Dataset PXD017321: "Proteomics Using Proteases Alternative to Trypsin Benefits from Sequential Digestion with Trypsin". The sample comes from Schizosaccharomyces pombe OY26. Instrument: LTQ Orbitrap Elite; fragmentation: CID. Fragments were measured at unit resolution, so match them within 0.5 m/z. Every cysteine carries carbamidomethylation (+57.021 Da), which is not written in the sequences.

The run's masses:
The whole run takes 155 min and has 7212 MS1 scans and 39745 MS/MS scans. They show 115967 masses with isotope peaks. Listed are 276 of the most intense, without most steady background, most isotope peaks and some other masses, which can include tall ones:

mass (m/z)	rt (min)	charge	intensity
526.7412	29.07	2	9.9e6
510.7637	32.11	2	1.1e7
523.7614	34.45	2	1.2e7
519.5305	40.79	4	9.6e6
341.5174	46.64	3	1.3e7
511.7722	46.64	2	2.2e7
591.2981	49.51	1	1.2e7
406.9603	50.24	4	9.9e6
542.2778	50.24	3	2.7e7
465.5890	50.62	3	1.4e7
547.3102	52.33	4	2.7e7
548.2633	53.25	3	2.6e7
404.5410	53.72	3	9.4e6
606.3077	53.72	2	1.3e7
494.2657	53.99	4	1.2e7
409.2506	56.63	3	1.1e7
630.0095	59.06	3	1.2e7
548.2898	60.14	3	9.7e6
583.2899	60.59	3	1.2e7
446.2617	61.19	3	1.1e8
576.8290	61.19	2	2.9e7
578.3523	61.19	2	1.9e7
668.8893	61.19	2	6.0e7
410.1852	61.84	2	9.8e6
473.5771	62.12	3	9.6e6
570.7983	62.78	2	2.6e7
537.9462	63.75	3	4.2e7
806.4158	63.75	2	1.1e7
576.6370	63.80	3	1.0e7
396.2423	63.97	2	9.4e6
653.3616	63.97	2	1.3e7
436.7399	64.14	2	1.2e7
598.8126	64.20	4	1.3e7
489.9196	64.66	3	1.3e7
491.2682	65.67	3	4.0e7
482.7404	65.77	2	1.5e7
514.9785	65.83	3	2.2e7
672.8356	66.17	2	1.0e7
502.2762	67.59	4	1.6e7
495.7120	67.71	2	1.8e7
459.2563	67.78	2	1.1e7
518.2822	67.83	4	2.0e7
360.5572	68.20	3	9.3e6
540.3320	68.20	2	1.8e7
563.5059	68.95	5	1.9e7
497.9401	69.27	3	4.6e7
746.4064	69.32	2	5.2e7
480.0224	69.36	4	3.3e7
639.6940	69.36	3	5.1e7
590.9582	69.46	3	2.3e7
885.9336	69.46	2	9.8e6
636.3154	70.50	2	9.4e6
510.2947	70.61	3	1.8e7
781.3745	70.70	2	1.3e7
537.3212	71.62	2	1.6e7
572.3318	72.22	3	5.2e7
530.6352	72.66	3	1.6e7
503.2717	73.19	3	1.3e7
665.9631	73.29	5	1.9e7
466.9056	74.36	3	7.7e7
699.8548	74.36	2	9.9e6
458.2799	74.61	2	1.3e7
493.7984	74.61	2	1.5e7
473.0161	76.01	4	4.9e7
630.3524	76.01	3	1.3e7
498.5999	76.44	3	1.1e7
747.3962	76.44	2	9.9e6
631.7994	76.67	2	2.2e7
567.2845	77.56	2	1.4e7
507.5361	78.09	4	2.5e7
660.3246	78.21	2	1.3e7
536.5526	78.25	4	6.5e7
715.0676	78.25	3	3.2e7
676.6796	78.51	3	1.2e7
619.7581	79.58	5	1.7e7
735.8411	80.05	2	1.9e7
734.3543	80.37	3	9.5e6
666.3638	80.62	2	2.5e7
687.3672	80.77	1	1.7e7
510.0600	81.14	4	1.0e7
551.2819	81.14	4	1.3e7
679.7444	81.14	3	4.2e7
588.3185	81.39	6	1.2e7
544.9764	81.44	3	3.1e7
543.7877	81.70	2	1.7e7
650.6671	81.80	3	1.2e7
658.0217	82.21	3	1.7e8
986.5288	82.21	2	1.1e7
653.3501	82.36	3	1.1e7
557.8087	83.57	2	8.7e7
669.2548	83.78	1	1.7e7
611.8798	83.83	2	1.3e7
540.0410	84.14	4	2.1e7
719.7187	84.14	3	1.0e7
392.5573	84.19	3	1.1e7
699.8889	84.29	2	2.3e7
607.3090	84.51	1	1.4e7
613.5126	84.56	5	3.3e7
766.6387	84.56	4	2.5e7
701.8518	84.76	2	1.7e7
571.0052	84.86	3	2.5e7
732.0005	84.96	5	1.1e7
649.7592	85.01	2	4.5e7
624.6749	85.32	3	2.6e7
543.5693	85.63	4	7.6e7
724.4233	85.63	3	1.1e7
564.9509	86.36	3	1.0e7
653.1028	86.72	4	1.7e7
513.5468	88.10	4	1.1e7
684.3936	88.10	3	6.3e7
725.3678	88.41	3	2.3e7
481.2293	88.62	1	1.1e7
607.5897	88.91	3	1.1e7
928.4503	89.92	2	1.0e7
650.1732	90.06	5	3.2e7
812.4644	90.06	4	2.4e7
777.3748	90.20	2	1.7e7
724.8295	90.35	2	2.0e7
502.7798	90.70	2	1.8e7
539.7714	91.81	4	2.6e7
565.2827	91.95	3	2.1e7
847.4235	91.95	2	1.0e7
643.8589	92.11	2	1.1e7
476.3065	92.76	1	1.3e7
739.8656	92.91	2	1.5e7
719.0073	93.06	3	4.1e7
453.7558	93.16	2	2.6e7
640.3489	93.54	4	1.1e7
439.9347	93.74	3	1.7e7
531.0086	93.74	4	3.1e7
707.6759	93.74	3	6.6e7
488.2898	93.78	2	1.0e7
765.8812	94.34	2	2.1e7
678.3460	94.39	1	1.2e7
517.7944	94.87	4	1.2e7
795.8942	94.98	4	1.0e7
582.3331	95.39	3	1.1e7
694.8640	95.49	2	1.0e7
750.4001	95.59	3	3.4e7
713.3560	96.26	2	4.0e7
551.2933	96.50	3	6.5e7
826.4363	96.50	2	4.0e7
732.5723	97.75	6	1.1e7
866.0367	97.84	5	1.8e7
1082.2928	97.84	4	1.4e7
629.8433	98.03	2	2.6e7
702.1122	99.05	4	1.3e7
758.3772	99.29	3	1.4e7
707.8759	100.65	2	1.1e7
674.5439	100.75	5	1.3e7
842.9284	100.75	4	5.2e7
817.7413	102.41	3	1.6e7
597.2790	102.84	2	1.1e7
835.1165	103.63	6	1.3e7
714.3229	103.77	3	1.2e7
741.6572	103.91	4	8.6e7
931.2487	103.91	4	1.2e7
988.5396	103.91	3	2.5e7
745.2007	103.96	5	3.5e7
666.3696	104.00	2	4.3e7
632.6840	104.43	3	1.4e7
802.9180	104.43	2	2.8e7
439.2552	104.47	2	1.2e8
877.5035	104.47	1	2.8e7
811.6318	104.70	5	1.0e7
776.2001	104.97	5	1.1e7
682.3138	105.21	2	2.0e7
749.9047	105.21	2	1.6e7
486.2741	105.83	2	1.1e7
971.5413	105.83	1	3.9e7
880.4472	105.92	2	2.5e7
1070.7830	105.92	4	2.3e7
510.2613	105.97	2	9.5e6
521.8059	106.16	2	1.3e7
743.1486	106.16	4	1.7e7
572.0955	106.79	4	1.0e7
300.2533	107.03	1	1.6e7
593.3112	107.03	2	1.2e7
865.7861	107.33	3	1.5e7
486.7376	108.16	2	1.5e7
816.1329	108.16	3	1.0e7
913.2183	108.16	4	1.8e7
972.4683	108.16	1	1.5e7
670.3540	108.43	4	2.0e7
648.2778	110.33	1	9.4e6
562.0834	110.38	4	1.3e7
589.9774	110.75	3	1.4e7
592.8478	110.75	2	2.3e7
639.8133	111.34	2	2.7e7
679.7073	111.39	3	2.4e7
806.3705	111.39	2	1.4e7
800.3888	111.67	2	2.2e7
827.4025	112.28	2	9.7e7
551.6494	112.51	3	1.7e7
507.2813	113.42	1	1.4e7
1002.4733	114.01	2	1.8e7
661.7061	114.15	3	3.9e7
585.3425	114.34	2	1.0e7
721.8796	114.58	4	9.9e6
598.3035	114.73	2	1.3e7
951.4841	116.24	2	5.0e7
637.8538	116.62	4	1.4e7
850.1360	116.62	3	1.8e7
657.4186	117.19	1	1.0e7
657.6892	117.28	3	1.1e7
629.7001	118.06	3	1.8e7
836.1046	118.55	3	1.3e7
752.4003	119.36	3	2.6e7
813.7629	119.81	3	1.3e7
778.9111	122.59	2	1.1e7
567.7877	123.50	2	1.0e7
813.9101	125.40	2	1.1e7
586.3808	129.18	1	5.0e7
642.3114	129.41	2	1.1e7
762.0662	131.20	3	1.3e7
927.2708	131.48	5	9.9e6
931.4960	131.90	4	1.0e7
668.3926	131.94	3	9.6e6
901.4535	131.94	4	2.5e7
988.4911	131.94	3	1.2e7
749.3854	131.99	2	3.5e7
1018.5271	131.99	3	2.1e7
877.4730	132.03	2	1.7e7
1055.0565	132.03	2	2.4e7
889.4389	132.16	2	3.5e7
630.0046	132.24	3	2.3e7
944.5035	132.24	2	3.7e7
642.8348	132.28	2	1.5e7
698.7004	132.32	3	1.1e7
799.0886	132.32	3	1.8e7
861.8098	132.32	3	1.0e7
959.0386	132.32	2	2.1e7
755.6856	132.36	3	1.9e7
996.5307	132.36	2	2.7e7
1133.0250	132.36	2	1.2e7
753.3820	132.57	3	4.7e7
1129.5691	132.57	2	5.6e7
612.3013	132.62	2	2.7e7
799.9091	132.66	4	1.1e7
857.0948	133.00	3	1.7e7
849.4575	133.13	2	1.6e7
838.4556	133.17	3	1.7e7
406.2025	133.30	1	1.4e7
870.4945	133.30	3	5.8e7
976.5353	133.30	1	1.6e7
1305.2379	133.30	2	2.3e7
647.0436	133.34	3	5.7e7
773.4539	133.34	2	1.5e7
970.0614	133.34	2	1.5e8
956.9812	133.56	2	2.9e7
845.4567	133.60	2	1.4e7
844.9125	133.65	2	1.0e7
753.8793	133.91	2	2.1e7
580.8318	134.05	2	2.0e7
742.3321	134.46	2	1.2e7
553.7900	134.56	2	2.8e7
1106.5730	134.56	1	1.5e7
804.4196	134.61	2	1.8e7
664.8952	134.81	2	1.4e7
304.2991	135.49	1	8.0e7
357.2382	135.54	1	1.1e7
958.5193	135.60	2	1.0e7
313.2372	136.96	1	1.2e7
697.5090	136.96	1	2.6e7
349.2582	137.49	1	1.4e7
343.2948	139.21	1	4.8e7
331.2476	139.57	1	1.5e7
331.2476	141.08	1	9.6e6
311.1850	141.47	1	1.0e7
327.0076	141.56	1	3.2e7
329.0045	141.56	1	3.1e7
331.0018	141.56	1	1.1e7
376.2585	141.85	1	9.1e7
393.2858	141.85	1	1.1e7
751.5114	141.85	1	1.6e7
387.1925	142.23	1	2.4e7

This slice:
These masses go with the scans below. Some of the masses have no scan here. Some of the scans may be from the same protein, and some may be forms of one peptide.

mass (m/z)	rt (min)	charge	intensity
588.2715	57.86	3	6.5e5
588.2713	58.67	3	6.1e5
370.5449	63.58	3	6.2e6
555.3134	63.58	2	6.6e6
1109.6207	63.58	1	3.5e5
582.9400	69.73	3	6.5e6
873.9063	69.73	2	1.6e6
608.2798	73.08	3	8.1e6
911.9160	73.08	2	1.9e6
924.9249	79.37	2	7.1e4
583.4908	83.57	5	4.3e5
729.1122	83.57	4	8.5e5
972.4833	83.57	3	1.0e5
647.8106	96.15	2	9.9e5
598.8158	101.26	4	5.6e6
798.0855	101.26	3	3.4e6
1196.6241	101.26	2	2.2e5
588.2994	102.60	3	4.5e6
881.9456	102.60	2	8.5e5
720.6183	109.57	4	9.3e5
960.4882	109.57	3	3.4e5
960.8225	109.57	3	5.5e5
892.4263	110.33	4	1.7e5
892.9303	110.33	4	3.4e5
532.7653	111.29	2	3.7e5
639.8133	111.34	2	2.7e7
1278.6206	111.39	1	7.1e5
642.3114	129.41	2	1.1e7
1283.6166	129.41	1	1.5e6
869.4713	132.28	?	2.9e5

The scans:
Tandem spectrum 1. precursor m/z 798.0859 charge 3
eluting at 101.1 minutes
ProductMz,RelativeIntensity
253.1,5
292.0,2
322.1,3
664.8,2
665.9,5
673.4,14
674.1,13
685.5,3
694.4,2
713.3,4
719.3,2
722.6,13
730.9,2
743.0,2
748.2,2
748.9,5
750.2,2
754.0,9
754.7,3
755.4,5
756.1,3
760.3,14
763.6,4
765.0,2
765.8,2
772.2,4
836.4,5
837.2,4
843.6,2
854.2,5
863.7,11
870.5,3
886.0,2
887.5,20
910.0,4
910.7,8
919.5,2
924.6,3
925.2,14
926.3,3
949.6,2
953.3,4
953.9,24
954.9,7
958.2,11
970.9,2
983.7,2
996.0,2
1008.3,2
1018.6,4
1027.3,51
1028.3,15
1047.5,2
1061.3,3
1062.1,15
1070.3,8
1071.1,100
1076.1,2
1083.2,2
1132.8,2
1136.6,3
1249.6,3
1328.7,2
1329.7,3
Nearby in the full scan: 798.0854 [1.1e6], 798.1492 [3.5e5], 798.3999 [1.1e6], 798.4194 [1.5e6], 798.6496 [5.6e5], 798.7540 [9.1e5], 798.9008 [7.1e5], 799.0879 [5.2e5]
Best hit: DHSFSFNVIPPRYRLSGLSSL
Assignment confidence: 0.90
Protein: Probable 5-methyltetrahydropteroyltriglutamate--homocysteine methyltransferase (met26, Q9UT19)
Peak assignments: b2 = 253.1 | b3-H2O = 322.1 | y12^2+ = 673.4 | y20-H2O^3+ = 754.0 | y15^2+ = 836.4 | y16^2+ = 910.0 | y17^2+ = 953.9 | y18^2+ = 1027.3 | b9 = 1047.5 | y19-NH3^2+ or y19-H2O^2+ = 1062.1 | y19^2+ = 1070.3

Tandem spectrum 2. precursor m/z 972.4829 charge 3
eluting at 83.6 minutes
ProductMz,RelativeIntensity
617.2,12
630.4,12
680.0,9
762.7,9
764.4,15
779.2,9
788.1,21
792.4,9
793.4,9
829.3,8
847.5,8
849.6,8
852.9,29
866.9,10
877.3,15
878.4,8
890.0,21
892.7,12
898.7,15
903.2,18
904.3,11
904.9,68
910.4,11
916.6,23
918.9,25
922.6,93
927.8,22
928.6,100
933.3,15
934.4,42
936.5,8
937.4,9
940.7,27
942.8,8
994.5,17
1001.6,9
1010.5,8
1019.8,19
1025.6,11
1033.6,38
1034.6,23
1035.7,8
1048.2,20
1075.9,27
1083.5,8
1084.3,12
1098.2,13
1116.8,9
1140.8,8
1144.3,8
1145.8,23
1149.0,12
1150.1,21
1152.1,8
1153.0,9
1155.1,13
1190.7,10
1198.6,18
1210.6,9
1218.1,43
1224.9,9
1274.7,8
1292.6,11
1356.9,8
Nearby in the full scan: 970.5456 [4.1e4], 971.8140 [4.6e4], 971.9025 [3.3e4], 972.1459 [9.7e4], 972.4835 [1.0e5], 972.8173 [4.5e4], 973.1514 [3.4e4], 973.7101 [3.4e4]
Best hit: DSNYHFLRPEVSEETDFKLSSTKAL at M+2
Assignment confidence: 0.98
Protein: Probable 5-methyltetrahydropteroyltriglutamate--homocysteine methyltransferase (met26, Q9UT19)
Peak assignments: b5 = 617.2 | b10^2+ = 630.4 | b11^2+ or y18^3+ = 680.0 | b6 = 764.4 | b13^2+ = 788.1 | y8-H2O = 829.3 | y8 = 847.5 | b7 = 877.3 | b7 M+1 = 878.4 | y16^2+ = 892.7 | b15^2+ = 903.2 | y9 = 994.5 | b8 or b17^2+ = 1033.6 | y19^2+ = 1075.9 | b18^2+ = 1098.2 | y20^2+ = 1149.0 | y11 = 1210.6 | y21^2+ = 1218.1

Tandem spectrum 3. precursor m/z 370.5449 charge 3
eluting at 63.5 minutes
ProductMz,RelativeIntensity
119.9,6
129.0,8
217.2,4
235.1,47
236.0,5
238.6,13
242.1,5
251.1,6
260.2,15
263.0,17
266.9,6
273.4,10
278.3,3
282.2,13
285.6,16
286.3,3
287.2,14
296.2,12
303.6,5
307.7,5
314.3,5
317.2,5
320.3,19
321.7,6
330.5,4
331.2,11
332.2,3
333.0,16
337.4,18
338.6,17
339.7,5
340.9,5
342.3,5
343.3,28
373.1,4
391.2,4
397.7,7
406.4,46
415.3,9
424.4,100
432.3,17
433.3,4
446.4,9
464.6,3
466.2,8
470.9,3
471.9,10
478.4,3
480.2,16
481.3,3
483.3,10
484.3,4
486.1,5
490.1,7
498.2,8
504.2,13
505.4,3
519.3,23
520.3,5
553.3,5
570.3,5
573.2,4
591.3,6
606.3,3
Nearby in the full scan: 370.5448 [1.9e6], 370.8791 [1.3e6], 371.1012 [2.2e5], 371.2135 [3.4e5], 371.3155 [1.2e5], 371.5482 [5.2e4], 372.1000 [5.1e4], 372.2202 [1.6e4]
Best hit: DFKLSSTKAL
Assignment confidence: 0.99
Protein: Probable 5-methyltetrahydropteroyltriglutamate--homocysteine methyltransferase (met26, Q9UT19)
Peak assignments: a2 = 235.1 | y5^2+ = 260.2 | b2 = 263.0 | b5-H2O^2+ = 287.2 | b5^2+ = 296.2 | y6^2+ = 303.6 | y3 = 331.2 | b3-H2O = 373.1 | b3 = 391.2 | y4-NH3 or y8-H2O^2+ = 415.3 | y8^2+ = 424.4 | y4 = 432.3 | y4 M+1 = 433.3 | b4 = 504.2 | b4 M+1 = 505.4 | y5 = 519.3 | y5 M+1 = 520.3 | b5 = 591.3 | y6 = 606.3

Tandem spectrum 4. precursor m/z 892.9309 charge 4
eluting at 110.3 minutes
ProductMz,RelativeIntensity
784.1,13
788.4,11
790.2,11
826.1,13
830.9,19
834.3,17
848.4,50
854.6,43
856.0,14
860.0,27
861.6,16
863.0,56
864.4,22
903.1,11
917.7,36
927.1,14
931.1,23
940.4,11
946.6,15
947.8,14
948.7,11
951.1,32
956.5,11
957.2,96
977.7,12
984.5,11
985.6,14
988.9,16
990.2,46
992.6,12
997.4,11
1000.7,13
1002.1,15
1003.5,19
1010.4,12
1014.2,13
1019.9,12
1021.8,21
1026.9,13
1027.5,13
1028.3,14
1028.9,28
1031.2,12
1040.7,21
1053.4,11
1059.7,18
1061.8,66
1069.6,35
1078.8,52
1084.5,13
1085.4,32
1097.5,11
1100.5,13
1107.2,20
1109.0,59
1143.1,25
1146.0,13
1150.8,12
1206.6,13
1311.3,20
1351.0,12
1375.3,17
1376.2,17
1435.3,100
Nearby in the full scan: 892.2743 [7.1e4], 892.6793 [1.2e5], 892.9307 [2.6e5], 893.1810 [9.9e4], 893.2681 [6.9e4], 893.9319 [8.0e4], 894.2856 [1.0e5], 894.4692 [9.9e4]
Best hit: DKAAVDVPAGEMVKWFDSNYHFLRPEVSEET at M+2
Assignment confidence: 0.95
Protein: Probable 5-methyltetrahydropteroyltriglutamate--homocysteine methyltransferase (met26, Q9UT19)
Peak assignments: y14^2+ = 854.6 | y8 = 946.6 | y24^3+ = 957.2 | y16^2+ = 985.6 | y25^3+ = 990.2 | b19^2+ = 1031.2 | b11 = 1053.4 | y9 = 1059.7 | y17^2+ = 1078.8 | y10 = 1206.6 | b23^2+ = 1311.3

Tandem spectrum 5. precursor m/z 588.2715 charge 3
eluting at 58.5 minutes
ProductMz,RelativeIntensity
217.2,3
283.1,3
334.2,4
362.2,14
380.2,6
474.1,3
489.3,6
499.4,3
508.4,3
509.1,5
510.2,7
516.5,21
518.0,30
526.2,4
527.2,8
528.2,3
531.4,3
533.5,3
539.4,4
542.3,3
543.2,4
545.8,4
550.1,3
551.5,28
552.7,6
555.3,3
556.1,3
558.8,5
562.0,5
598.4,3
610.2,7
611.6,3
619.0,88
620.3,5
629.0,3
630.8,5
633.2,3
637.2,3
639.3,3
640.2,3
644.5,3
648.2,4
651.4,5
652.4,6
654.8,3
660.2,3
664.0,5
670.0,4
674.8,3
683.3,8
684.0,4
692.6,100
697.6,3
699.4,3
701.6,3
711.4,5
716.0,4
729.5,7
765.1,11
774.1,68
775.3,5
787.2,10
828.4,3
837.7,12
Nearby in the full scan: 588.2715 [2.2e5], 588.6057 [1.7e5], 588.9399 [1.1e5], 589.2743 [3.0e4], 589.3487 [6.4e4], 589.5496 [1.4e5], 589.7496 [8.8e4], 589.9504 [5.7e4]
Best hit: DTYFAMGRGM[+15.9949]QRAATA
Assignment confidence: 0.80
Alternative assignments: DTYFAM[+15.9949]GRGMQRAATA (0.15)
The site of the modification is ambiguous.
Protein: Probable 5-methyltetrahydropteroyltriglutamate--homocysteine methyltransferase (met26, Q9UT19)
Peak assignments for the leading candidate: b2 = 217.2 | b3-H2O = 362.2 | b3 = 380.2 | y14^3+ = 516.5 | y10^2+ = 518.0 | b4 = 527.2 | b4 M+1 = 528.2 | b5 = 598.4 | y12^2+ = 619.0 | y13^2+ = 692.6 | y14-H2O^2+ = 765.1 | y14^2+ = 774.1 | b14^2+ = 787.2 | b15^2+ = 837.7

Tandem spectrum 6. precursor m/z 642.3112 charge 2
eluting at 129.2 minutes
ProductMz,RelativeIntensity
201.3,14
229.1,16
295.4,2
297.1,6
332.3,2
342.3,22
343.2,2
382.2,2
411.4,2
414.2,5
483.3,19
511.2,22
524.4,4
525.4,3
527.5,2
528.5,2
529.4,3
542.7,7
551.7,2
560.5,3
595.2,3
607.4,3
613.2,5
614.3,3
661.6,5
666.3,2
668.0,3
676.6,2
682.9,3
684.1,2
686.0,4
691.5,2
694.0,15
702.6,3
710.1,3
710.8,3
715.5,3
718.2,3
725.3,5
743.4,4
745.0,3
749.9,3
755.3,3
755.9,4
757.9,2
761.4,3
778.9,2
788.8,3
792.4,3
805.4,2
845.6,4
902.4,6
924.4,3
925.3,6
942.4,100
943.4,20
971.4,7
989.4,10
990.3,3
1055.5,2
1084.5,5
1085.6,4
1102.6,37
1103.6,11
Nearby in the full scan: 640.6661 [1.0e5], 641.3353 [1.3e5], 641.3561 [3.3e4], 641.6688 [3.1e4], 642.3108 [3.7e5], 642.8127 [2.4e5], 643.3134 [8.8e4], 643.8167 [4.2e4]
Best hit: DIIPSNDFSLY
Assignment confidence: 0.99
Protein: Probable 5-methyltetrahydropteroyltriglutamate--homocysteine methyltransferase (met26, Q9UT19)
Peak assignments: a2 = 201.3 | b2 = 229.1 | b3 = 342.3 | y3 = 382.2 | y4-H2O = 511.2 | b7 = 755.3 | b8 = 902.4 | y8-H2O = 924.4 | y8-NH3 = 925.3 | y8 = 942.4 | y8 M+1 = 943.4 | b9-H2O = 971.4 | b9 = 989.4 | b9 M+1 = 990.3 | y9 = 1055.5 | b10-H2O = 1084.5 | b10 = 1102.6 | b10 M+1 = 1103.6

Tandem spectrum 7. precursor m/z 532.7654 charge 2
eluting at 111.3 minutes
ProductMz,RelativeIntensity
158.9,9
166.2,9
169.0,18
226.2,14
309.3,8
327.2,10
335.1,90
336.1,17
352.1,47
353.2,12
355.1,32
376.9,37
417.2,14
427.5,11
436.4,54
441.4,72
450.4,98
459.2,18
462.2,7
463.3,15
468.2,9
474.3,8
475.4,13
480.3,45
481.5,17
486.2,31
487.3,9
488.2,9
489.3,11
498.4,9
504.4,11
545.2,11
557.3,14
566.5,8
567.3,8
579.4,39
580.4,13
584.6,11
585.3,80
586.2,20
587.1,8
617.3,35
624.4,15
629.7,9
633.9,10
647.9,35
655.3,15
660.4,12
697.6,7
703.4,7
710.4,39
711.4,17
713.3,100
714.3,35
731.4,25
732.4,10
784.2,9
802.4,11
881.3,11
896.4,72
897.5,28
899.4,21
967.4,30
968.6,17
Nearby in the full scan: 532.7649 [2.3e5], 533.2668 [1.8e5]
Best hit: PAGEMVKWF
Assignment confidence: 0.99
Protein: Probable 5-methyltetrahydropteroyltriglutamate--homocysteine methyltransferase (met26, Q9UT19)
Peak assignments: W immonium = 158.9 | y1 = 166.2 | b2 = 169.0 | b3 = 226.2 | a4 = 327.2 | y2 = 352.1 | y2 M+1 = 353.2 | b4 = 355.1 | b8^2+ = 450.4 | y3-H2O = 462.2 | y3-NH3 = 463.3 | b5-H2O = 468.2 | y3 = 480.3 | b5 = 486.2 | b5 M+1 = 487.3 | b6-H2O = 567.3 | y4 = 579.4 | y4 M+1 = 580.4 | b6 = 585.3 | b6 M+1 = 586.2 | y5 = 710.4 | y5 M+1 = 711.4 | b7 = 713.3 | b7 M+1 = 714.3 | y7 = 896.4 | y7 M+1 = 897.5 | b8 = 899.4 | y8 = 967.4

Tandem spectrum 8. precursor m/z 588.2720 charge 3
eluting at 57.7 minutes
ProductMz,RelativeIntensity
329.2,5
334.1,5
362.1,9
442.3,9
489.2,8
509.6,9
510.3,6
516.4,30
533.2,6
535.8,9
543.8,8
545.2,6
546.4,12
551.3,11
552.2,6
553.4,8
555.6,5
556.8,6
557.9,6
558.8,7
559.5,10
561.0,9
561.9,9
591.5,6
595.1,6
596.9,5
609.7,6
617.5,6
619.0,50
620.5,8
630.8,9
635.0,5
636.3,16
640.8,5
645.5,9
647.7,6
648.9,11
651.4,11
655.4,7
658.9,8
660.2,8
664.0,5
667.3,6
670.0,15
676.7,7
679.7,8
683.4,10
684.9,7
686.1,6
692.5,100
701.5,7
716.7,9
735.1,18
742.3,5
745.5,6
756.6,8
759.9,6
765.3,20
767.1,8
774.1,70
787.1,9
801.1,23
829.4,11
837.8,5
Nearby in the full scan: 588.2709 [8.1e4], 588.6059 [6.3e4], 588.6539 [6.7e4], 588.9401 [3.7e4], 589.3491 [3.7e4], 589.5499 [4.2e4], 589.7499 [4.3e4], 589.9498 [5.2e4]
Best hit: DTYFAM[+15.9949]GRGMQRAATA
Assignment confidence: 0.80
Alternative assignments: DTYFAMGRGM[+15.9949]QRAATA (0.20)
The site of the modification is ambiguous.
Protein: Probable 5-methyltetrahydropteroyltriglutamate--homocysteine methyltransferase (met26, Q9UT19)
Peak assignments for the leading candidate: b3-H2O = 362.1 | y5 = 489.2 | y10^2+ = 509.6 | y14^3+ = 516.4 | y12^2+ = 619.0 | y13^2+ = 692.5 | y14^2+ = 774.1 | b14^2+ = 787.1

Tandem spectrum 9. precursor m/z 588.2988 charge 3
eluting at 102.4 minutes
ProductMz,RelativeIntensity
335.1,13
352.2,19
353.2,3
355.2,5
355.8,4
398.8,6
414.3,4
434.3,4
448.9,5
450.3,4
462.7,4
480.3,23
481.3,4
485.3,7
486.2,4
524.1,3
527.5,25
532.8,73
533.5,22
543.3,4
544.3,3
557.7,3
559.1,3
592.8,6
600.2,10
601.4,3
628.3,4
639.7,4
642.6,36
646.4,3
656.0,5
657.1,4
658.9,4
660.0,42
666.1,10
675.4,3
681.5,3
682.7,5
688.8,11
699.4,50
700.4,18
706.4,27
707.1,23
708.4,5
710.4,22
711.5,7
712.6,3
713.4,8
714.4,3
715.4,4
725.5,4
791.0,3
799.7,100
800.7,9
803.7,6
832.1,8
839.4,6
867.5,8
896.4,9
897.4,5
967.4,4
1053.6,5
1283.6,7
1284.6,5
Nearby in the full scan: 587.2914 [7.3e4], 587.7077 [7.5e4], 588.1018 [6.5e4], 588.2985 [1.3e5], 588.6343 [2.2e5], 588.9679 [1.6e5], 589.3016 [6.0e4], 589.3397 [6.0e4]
Compared with scan 7, this peptide measures about 698.36 Da heavier. The peaks in common include that scan's y2, y3, y5, y7 and y8. Moved by the same mass, divided by the ion's charge: scan 7's b2 to 867.5 (b9 here), b4 to 1053.6 (b11 here), b6 to 1283.6 (b13 here), b8^2+ to 799.7 (b15^2+ here).
Best hit: DKAAVDVPAGEMVKWF
Assignment confidence: 0.99
Protein: Probable 5-methyltetrahydropteroyltriglutamate--homocysteine methyltransferase (met26, Q9UT19)
Peak assignments: y2-NH3 = 335.1 | y2 = 352.2 | y2 M+1 = 353.2 | b8^2+ = 398.8 | b9^2+ = 434.3 | b10^2+ = 462.7 | y3 = 480.3 | y3 M+1 = 481.3 | b5 = 485.3 | b11^2+ = 527.5 | y9^2+ = 532.8 | b12^2+ = 592.8 | b6 = 600.2 | b6 M+1 = 601.4 | b13^2+ = 642.6 | b7 = 699.4 | b7 M+1 = 700.4 | b14^2+ = 706.4 | y5 = 710.4 | y5 M+1 = 711.5 | b15^2+ = 799.7 | y6 = 839.4 | b9 = 867.5 | y7 = 896.4 | y7 M+1 = 897.4 | y8 = 967.4 | b11 = 1053.6 | b13 = 1283.6 | b13 M+1 = 1284.6

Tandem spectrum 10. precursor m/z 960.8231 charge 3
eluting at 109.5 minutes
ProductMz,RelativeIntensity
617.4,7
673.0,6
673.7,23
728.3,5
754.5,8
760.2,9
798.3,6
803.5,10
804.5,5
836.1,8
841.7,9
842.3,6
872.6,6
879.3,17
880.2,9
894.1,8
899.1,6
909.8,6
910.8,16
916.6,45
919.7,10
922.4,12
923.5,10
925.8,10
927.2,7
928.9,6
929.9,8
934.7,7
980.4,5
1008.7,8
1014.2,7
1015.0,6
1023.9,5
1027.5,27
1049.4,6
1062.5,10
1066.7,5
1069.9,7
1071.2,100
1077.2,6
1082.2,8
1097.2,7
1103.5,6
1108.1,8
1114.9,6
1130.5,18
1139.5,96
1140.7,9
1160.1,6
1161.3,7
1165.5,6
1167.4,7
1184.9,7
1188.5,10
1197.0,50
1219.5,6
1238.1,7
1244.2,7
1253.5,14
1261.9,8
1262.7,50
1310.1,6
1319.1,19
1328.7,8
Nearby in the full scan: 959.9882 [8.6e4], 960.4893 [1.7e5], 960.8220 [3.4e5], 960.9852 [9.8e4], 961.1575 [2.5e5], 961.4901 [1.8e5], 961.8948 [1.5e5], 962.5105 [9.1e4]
Best hit: DQIMDHSFSFN[+0.9840]VIPPRYRLSGLSSL
Assignment confidence: 0.85
Protein: Probable 5-methyltetrahydropteroyltriglutamate--homocysteine methyltransferase (met26, Q9UT19)
Peak assignments: y12^2+ = 673.7 | y20^3+ or b13-NH3^2+ = 760.2 | y16^2+ = 910.8 | y18^2+ = 1027.5 | y19^2+ = 1071.2 | y20^2+ = 1139.5 | y21^2+ = 1197.0 | y22^2+ = 1262.7 | y23^2+ = 1319.1

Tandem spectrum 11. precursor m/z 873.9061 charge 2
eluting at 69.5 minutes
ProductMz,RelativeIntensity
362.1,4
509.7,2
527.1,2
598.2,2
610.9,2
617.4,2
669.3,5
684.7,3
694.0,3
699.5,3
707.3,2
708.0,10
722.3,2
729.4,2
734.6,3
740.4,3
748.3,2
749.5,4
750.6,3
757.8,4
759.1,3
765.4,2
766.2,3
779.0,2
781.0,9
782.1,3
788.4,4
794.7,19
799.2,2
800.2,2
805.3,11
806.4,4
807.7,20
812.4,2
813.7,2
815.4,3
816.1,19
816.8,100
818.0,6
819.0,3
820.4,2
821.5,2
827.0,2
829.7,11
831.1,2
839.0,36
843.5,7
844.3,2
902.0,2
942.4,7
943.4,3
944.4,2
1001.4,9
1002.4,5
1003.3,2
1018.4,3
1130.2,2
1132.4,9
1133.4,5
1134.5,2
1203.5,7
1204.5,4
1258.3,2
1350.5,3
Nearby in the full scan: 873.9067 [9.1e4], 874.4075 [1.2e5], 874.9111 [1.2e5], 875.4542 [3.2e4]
Best hit: DTYFAMGRGMQRAATA
Assignment confidence: 0.99
Protein: Probable 5-methyltetrahydropteroyltriglutamate--homocysteine methyltransferase (met26, Q9UT19)
Peak assignments: b3-H2O = 362.1 | b4 = 527.1 | b5 = 598.2 | y6 = 617.4 | b12^2+ = 708.0 | b6 = 729.4 | y7 = 748.3 | y8-NH3 = 788.4 | y8 = 805.3 | y8 M+1 = 806.4 | y15-H2O^2+ = 807.7 | y15^2+ = 816.8 | b15^2+ = 829.7 | b8 = 942.4 | y10-NH3 = 1001.4 | y10-NH3 M+1 = 1002.4 | y11-NH3 = 1132.4 | y11-NH3 M+1 = 1133.4

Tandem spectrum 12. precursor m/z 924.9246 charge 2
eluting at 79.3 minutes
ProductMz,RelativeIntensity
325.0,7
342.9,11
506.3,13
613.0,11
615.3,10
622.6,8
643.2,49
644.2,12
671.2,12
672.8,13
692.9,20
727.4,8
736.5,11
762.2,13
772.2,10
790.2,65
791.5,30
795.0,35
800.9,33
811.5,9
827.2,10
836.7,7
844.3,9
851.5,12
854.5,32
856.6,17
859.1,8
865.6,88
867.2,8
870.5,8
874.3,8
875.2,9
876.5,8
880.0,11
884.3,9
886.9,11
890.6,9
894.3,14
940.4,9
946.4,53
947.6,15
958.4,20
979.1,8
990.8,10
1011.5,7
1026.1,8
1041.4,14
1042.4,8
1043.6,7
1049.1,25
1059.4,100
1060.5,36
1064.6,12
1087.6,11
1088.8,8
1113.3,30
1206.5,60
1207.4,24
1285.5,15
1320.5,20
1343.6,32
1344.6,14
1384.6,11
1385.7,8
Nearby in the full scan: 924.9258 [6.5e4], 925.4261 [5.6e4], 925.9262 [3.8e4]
Best hit: [+26.0157]-DSNYHFLRPEVSEET
Assignment confidence: 0.85
Protein: Probable 5-methyltetrahydropteroyltriglutamate--homocysteine methyltransferase (met26, Q9UT19)
Peak assignments: b3-H2O = 325.0 | a5 = 615.3 | b5 = 643.2 | b5 M+1 = 644.2 | b11^2+ = 692.9 | b12-H2O^2+ = 727.4 | a6 = 762.2 | b6-H2O or y7-H2O = 772.2 | y7 or b6 = 790.2 | b13^2+ = 800.9 | y14^2+ = 854.5 | b14^2+ = 865.6 | y8 = 946.4 | y8 M+1 = 947.6 | b8-H2O or y9-H2O = 1041.4 | y9 = 1059.4 | y9 M+1 = 1060.5 | y10 = 1206.5 | y10 M+1 = 1207.4 | b10 = 1285.5 | y11 = 1343.6 | y11 M+1 = 1344.6 | b11 = 1384.6 | b11 M+1 = 1385.7

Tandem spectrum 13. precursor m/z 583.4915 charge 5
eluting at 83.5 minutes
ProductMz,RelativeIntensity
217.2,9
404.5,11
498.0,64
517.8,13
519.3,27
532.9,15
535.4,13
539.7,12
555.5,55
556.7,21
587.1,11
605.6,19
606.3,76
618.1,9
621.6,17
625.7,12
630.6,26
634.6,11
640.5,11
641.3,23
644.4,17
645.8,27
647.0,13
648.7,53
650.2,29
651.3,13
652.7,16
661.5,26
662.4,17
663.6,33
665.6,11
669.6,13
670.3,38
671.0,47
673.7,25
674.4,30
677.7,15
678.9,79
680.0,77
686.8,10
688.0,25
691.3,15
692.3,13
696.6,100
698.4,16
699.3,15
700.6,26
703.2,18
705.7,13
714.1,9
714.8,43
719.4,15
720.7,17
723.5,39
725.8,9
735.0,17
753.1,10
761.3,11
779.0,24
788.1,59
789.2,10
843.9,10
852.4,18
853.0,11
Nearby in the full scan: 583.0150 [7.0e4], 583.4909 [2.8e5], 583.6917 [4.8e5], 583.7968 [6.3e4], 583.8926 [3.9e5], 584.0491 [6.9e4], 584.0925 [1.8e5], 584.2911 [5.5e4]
Best hit: DSNYHFLRPEVSEETDFKLSSTKAL
Assignment confidence: 0.90
Protein: Probable 5-methyltetrahydropteroyltriglutamate--homocysteine methyltransferase (met26, Q9UT19)
Peak assignments: y9^2+ = 498.0 | y5 = 519.3 | y10^2+ = 555.5 | y6 = 606.3 | b10^2+ = 630.6 | y12^2+ = 670.3 | y7 = 719.4 | b12^2+ = 723.5 | y13^2+ = 735.0 | b13^2+ = 788.1 | b14^2+ = 852.4

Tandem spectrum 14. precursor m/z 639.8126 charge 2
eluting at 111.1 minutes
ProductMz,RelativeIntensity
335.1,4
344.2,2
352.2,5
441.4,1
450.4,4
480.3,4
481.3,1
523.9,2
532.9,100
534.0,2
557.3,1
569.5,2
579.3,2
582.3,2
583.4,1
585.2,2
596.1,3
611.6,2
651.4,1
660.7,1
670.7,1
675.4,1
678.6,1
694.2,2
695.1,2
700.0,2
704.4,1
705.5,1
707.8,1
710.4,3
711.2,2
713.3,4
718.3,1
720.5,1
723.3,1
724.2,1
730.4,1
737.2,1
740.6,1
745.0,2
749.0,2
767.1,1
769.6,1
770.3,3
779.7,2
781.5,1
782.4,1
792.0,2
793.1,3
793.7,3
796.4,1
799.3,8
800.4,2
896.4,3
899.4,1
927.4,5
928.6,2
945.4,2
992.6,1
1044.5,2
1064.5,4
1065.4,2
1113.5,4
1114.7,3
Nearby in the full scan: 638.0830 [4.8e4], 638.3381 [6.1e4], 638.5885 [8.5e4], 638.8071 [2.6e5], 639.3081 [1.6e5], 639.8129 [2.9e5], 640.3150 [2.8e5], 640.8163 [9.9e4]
Against scan 7, this peptide measures about 214.09 Da heavier. The peaks in common include scan 7's y2, y3, y4, y5 and y7. Shifted by that mass: scan 7's b6 to 799.3 (b8 here), b7 to 927.4 (b9 here), b8 to 1113.5 (b10 here).
Best hit: DVPAGEMVKWF
Assignment confidence: 0.99
Protein: Probable 5-methyltetrahydropteroyltriglutamate--homocysteine methyltransferase (met26, Q9UT19)
Peak assignments: y2-NH3 = 335.1 | y2 = 352.2 | y3 = 480.3 | y3 M+1 = 481.3 | y9^2+ = 532.9 | y4 = 579.3 | y5 = 710.4 | y5 M+1 = 711.2 | b8 = 799.3 | b8 M+1 = 800.4 | y7 = 896.4 | b9 = 927.4 | y9 = 1064.5 | y9 M+1 = 1065.4 | b10 = 1113.5 | b10 M+1 = 1114.7

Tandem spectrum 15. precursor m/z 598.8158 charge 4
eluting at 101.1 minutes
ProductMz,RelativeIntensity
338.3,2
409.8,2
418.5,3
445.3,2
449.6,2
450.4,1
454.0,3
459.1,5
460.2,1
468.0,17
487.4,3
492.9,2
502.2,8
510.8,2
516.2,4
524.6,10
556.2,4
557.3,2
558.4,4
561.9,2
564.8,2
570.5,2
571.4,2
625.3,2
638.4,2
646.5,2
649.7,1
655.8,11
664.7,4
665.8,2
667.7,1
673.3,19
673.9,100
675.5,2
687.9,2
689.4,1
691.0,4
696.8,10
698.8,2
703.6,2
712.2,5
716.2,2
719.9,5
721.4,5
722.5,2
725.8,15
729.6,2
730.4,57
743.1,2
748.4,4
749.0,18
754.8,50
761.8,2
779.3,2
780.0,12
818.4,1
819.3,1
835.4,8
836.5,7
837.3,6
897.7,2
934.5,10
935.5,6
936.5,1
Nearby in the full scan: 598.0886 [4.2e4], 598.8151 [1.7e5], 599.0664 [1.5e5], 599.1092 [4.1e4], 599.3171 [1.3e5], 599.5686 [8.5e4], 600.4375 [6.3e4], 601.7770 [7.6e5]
Best hit: DHSFSFNVIPPRYRLSGLSSL
Assignment confidence: 0.90
Protein: Probable 5-methyltetrahydropteroyltriglutamate--homocysteine methyltransferase (met26, Q9UT19)
Peak assignments: b8^2+ = 468.0 | b9^2+ = 524.6 | b5-H2O = 556.2 | b5-H2O M+1 = 557.3 | y12^2+ = 673.3 | b18^3+ = 696.8 | b6 = 721.4 | b6 M+1 = 722.5 | b19^3+ = 725.8 | y13^2+ = 730.4 | b20^3+ = 754.8 | b7 = 835.4 | b8 = 934.5 | b8 M+1 = 935.5

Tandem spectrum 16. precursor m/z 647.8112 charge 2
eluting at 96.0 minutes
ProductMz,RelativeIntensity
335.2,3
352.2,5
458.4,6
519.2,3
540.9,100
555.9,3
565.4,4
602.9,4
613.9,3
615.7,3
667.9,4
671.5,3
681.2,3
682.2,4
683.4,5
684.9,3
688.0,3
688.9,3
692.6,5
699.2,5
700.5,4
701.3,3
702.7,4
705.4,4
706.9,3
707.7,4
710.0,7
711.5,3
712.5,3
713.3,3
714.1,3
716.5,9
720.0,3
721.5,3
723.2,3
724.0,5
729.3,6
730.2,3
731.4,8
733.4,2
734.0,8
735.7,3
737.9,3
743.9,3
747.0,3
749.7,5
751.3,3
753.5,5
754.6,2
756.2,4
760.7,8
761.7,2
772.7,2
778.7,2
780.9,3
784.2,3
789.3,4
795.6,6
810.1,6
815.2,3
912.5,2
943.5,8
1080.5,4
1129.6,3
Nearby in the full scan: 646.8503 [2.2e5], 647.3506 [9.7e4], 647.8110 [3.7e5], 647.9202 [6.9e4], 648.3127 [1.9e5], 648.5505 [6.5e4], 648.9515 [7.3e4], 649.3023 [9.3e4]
Compared with scan 14, this peptide measures about 16.00 Da heavier. Recurring here: that scan's y2. Shifted by that mass: scan 14's b8 to 815.2, b9 to 943.5, b10 to 1129.6, y7 to 912.5, y9 to 1080.5.
Best hit: DVPAGEM[+15.9949]VKWF
Assignment confidence: 0.99
Protein: Probable 5-methyltetrahydropteroyltriglutamate--homocysteine methyltransferase (met26, Q9UT19)
Peak assignments: y2 = 352.2 | y9^2+ = 540.9 | b7 = 716.5 | b8 = 815.2 | y7 = 912.5 | b9 = 943.5 | y9 = 1080.5 | b10 = 1129.6

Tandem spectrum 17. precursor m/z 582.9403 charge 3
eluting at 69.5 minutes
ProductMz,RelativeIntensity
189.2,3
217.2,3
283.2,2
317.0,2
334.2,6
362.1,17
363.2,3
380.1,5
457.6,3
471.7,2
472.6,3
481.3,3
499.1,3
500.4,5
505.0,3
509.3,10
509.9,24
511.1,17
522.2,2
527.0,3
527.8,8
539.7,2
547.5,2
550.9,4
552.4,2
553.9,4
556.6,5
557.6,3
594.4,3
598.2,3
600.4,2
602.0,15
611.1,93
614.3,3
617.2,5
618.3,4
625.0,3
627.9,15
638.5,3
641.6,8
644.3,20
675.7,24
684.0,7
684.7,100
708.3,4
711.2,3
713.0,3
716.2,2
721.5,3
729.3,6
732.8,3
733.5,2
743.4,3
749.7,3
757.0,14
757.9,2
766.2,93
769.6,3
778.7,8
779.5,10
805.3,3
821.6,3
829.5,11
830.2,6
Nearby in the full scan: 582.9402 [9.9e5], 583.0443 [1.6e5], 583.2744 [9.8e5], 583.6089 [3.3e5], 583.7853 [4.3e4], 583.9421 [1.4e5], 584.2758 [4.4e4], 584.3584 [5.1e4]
Same neutral mass as scan 11, in a different charge state and at about the same time. The peaks in common include that scan's b5, b6, b15^2+, y6 and y8.
Best hit: DTYFAMGRGMQRAATA
Assignment confidence: 0.99
Protein: Probable 5-methyltetrahydropteroyltriglutamate--homocysteine methyltransferase (met26, Q9UT19)
Peak assignments: b2 = 217.2 | b3-H2O = 362.1 | b3-H2O M+1 = 363.2 | b3 = 380.1 | y10^2+ = 509.9 | b5 = 598.2 | y12-H2O^2+ = 602.0 | y12^2+ = 611.1 | y6 = 617.2 | y13-H2O^2+ or y13-NH3^2+ = 675.7 | y13^2+ = 684.7 | b6 = 729.3 | y14-H2O^2+ = 757.0 | y14^2+ = 766.2 | b14^2+ = 778.7 | y8 = 805.3 | b15^2+ = 829.5

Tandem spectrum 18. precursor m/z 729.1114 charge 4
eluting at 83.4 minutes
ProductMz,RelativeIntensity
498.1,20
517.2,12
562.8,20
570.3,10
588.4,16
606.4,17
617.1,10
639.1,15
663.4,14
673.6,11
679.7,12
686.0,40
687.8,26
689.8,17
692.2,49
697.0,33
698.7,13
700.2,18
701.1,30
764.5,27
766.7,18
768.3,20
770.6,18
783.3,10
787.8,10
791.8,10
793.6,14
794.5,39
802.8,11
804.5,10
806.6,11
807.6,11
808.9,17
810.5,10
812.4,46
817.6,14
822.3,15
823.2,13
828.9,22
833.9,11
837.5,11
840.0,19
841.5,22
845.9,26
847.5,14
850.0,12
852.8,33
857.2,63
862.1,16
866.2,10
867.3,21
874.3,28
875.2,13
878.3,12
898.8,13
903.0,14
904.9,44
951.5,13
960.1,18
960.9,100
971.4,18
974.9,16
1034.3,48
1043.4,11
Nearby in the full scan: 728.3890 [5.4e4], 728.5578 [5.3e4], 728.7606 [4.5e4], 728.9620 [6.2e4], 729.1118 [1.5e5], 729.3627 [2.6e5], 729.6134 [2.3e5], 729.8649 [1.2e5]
Best hit: DSNYHFLRPEVSEETDFKLSSTKAL
Assignment confidence: 0.99
Protein: Probable 5-methyltetrahydropteroyltriglutamate--homocysteine methyltransferase (met26, Q9UT19)
Peak assignments: y6 = 606.4 | y21^3+ = 812.4 | y8 = 847.5 | b14^2+ = 852.8 | b15^2+ = 903.0 | y23^3+ or b23^3+ = 904.9 | b16^2+ = 960.9 | b17^2+ = 1034.3

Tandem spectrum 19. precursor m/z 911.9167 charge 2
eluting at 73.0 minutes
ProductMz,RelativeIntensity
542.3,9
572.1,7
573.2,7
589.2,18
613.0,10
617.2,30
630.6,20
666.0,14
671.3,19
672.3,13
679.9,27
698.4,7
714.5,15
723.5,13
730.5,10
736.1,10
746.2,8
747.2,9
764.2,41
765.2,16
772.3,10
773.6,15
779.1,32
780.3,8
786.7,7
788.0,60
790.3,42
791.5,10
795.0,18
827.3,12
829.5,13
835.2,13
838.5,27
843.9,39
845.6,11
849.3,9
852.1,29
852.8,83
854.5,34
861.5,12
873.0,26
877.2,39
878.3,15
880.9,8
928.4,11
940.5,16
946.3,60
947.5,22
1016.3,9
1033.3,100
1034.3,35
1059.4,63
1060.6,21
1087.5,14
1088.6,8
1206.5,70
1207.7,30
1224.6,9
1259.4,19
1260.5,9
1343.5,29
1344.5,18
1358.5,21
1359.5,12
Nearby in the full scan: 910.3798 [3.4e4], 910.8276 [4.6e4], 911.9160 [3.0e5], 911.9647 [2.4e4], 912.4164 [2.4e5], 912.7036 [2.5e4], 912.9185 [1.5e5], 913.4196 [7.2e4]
Relative to scan 12, this peptide measures about 26.02 Da lighter. Recurring here: that scan's y8, y9, y10, y11 and y14^2+. Moved by the same mass, divided by the ion's charge: that scan's b5 to 617.2, b10 to 1259.4, b11 to 1358.5, b13^2+ to 788.0.
Best hit: DSNYHFLRPEVSEET
Assignment confidence: 0.99
Protein: Probable 5-methyltetrahydropteroyltriglutamate--homocysteine methyltransferase (met26, Q9UT19)
Peak assignments: a5 = 589.2 | b5 = 617.2 | a6 = 736.1 | b6-H2O = 746.2 | b6-NH3 = 747.2 | b6 = 764.2 | b6 M+1 = 765.2 | y7-H2O = 772.3 | b13^2+ = 788.0 | y7 = 790.3 | y14^2+ = 854.5 | b7 = 877.2 | b7 M+1 = 878.3 | y8-H2O = 928.4 | y8 = 946.3 | y8 M+1 = 947.5 | b8-NH3 = 1016.3 | b8 = 1033.3 | b8 M+1 = 1034.3 | y9 = 1059.4 | y9 M+1 = 1060.6 | y10 = 1206.5 | y10 M+1 = 1207.7 | b10 = 1259.4 | b10 M+1 = 1260.5 | y11 = 1343.5 | y11 M+1 = 1344.5 | b11 = 1358.5 | b11 M+1 = 1359.5

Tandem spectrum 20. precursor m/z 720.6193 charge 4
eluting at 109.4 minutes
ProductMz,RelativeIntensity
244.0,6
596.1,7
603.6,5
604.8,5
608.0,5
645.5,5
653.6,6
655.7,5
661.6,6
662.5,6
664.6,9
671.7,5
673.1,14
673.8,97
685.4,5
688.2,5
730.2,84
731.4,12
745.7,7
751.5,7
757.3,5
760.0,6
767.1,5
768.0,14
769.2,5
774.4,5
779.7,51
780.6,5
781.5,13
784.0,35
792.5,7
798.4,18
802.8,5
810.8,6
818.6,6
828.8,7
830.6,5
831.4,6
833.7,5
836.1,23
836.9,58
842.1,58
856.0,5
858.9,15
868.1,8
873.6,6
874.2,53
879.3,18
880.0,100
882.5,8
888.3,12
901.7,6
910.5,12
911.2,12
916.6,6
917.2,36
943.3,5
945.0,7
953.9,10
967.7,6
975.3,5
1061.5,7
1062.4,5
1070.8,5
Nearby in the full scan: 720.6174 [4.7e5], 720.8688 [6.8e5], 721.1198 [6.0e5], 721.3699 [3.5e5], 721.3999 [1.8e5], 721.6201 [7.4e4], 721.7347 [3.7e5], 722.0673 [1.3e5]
Compared with scan 1, this peptide measures about 487.21 Da heavier. The peaks in common include scan 1's y12^2+, y17^2+ and y19^2+.
Best hit: DQIMDHSFSFNVIPPRYRLSGLSSL
Assignment confidence: 0.99
Protein: Probable 5-methyltetrahydropteroyltriglutamate--homocysteine methyltransferase (met26, Q9UT19)
Peak assignments: b2 = 244.0 | y12-H2O^2+ = 664.6 | y12^2+ = 673.8 | y13^2+ = 730.2 | b13^2+ = 768.0 | y14^2+ = 779.7 | y21^3+ = 798.4 | y15^2+ = 836.9 | y22^3+ = 842.1 | b22^3+ = 858.9 | b24^3+ = 917.2 | y17^2+ = 953.9 | b9 = 1061.5 | b9 M+1 = 1062.4 | y19^2+ = 1070.8

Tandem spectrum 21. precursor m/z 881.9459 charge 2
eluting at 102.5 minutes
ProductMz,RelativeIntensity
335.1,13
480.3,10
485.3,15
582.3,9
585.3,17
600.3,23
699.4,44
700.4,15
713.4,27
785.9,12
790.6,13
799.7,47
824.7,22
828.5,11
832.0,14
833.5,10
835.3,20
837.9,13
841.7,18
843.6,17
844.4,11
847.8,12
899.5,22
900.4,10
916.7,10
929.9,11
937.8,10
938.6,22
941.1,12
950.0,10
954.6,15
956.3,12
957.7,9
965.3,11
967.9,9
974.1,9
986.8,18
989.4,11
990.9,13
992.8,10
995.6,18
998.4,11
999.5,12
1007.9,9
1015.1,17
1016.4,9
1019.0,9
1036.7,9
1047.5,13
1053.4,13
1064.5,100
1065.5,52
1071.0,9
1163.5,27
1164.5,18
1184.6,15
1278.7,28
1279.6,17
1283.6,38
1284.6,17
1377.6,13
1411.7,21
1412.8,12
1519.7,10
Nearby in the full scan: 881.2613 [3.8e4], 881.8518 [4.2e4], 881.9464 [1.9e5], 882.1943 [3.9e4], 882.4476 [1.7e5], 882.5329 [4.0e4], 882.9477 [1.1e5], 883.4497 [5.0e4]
Same neutral mass as scan 9, in a different charge state and at about the same time. Shared peaks include scan 9's b5, b6, b7, b11, b13, b15^2+ and y3.
Best hit: DKAAVDVPAGEMVKWF
Assignment confidence: 0.99
Protein: Probable 5-methyltetrahydropteroyltriglutamate--homocysteine methyltransferase (met26, Q9UT19)
Peak assignments: y3 = 480.3 | b5 = 485.3 | b6-H2O = 582.3 | b6 = 600.3 | b7 = 699.4 | b7 M+1 = 700.4 | b15^2+ = 799.7 | y15^2+ = 824.7 | y9-NH3 = 1047.5 | b11 = 1053.4 | y9 = 1064.5 | y9 M+1 = 1065.5 | y10 = 1163.5 | y10 M+1 = 1164.5 | b12 = 1184.6 | y11 = 1278.7 | y11 M+1 = 1279.6 | b13 = 1283.6 | b13 M+1 = 1284.6 | y12 = 1377.6 | b14 = 1411.7 | b14 M+1 = 1412.8 | y14 = 1519.7

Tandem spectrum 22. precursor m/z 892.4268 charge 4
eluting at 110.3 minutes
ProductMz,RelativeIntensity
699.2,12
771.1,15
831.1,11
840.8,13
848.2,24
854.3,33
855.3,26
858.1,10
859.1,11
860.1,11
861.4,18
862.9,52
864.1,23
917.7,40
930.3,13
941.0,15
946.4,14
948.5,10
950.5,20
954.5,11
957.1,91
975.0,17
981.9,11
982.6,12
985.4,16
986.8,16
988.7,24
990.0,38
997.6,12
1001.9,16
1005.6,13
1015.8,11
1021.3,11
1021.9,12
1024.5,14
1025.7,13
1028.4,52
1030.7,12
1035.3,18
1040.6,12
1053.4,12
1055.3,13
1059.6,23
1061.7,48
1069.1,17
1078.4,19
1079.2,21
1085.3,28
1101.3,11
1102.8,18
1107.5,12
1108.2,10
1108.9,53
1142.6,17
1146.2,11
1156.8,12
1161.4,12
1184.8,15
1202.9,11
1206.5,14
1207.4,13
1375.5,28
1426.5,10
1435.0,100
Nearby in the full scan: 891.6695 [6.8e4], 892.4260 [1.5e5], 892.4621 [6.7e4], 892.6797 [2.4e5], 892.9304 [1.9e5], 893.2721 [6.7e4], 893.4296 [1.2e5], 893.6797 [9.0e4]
Compared with scan 19, the neutral mass is about 1743.86 Da heavier. Recurring here: scan 19's y8, y9, y10 and y14^2+.
Best hit: DKAAVDVPAGEMVKWFDSNYHFLRPEVSEET
Assignment confidence: 0.99
Protein: Probable 5-methyltetrahydropteroyltriglutamate--homocysteine methyltransferase (met26, Q9UT19)
Peak assignments: b7 = 699.2 | y14^2+ = 854.3 | y8 = 946.4 | y24^3+ = 957.1 | y16^2+ = 985.4 | y25^3+ = 990.0 | y26^3+ = 1028.4 | b11 = 1053.4 | y9 = 1059.6 | y27^3+ = 1061.7 | y17^2+ = 1078.4 | y29^3+ = 1108.9 | y18^2+ = 1142.6 | y10 = 1206.5 | y10 M+1 = 1207.4 | y24^2+ = 1435.0

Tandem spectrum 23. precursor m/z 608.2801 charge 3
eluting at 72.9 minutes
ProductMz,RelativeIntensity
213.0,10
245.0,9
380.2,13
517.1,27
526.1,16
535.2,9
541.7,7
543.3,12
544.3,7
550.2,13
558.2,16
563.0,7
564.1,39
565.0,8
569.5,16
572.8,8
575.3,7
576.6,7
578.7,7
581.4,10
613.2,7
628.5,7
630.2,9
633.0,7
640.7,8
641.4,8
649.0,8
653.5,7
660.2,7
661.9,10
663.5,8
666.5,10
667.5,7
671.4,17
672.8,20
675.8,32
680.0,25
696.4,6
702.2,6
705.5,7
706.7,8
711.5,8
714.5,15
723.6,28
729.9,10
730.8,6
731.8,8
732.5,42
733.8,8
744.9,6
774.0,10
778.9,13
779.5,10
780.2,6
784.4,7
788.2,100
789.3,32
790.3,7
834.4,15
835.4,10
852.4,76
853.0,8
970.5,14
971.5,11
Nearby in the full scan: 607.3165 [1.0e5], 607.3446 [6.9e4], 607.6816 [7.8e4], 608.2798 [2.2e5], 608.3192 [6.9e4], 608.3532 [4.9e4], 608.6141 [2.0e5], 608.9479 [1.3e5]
Compared with scan 12, the neutral mass is about 26.02 Da lighter. Moved by the same mass, divided by the ion's charge: that scan's b11^2+ to 680.0, b13^2+ to 788.2, b14^2+ to 852.4.
Best hit: DSNYHFLRPEVSEET
Assignment confidence: 0.99
Protein: Probable 5-methyltetrahydropteroyltriglutamate--homocysteine methyltransferase (met26, Q9UT19)
Peak assignments: y5 = 564.1 | y5 M+1 = 565.0 | b10^2+ = 630.2 | y11-H2O^2+ = 663.5 | y11^2+ = 672.8 | b11^2+ = 680.0 | b12-H2O^2+ = 714.5 | b12^2+ = 723.6 | b13-H2O^2+ = 778.9 | b13^2+ = 788.2 | b14^2+ = 852.4

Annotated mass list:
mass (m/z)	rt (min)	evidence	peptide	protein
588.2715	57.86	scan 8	DTYFAM[+15.9949]GRGMQRAATA (site uncertain)	met26
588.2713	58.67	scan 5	DTYFAMGRGM[+15.9949]QRAATA (site uncertain)	met26
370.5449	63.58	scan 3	DFKLSSTKAL	met26
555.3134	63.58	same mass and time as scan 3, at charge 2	DFKLSSTKAL	met26
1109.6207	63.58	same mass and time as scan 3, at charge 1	DFKLSSTKAL	met26
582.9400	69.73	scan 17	DTYFAMGRGMQRAATA	met26
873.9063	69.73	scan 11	DTYFAMGRGMQRAATA	met26
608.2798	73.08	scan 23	DSNYHFLRPEVSEET	met26
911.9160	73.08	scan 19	DSNYHFLRPEVSEET	met26
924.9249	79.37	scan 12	[+26.0157]-DSNYHFLRPEVSEET	met26
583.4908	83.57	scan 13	DSNYHFLRPEVSEETDFKLSSTKAL	met26
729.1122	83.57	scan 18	DSNYHFLRPEVSEETDFKLSSTKAL	met26
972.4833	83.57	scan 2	DSNYHFLRPEVSEETDFKLSSTKAL at M+2	met26
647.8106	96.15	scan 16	DVPAGEM[+15.9949]VKWF	met26
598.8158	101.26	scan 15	DHSFSFNVIPPRYRLSGLSSL	met26
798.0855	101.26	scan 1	DHSFSFNVIPPRYRLSGLSSL	met26
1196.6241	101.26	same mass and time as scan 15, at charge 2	DHSFSFNVIPPRYRLSGLSSL	met26
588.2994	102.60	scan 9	DKAAVDVPAGEMVKWF	met26
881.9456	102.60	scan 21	DKAAVDVPAGEMVKWF	met26
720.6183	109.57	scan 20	DQIMDHSFSFNVIPPRYRLSGLSSL	met26
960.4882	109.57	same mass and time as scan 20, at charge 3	DQIMDHSFSFNVIPPRYRLSGLSSL	met26
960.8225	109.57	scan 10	DQIMDHSFSFN[+0.9840]VIPPRYRLSGLSSL	met26
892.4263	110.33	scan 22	DKAAVDVPAGEMVKWFDSNYHFLRPEVSEET	met26
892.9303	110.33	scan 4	DKAAVDVPAGEMVKWFDSNYHFLRPEVSEET at M+2	met26
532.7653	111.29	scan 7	PAGEMVKWF	met26
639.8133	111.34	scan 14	DVPAGEMVKWF	met26
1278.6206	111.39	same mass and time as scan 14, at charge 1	DVPAGEMVKWF	met26
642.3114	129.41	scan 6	DIIPSNDFSLY	met26
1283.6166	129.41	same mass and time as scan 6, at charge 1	DIIPSNDFSLY	met26
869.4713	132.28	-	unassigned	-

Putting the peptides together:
- Scans 1, 2, 3, 4, 5, 6, 7, 8, 9, 10, 11, 12, 13, 14, 15, 16, 17, 18, 19, 20, 21, 22 and 23: 11 peptides of Probable 5-methyltetrahydropteroyltriglutamate--homocysteine methyltransferase (met26, Q9UT19). These scans cover residues 56-148 of its 764 residues.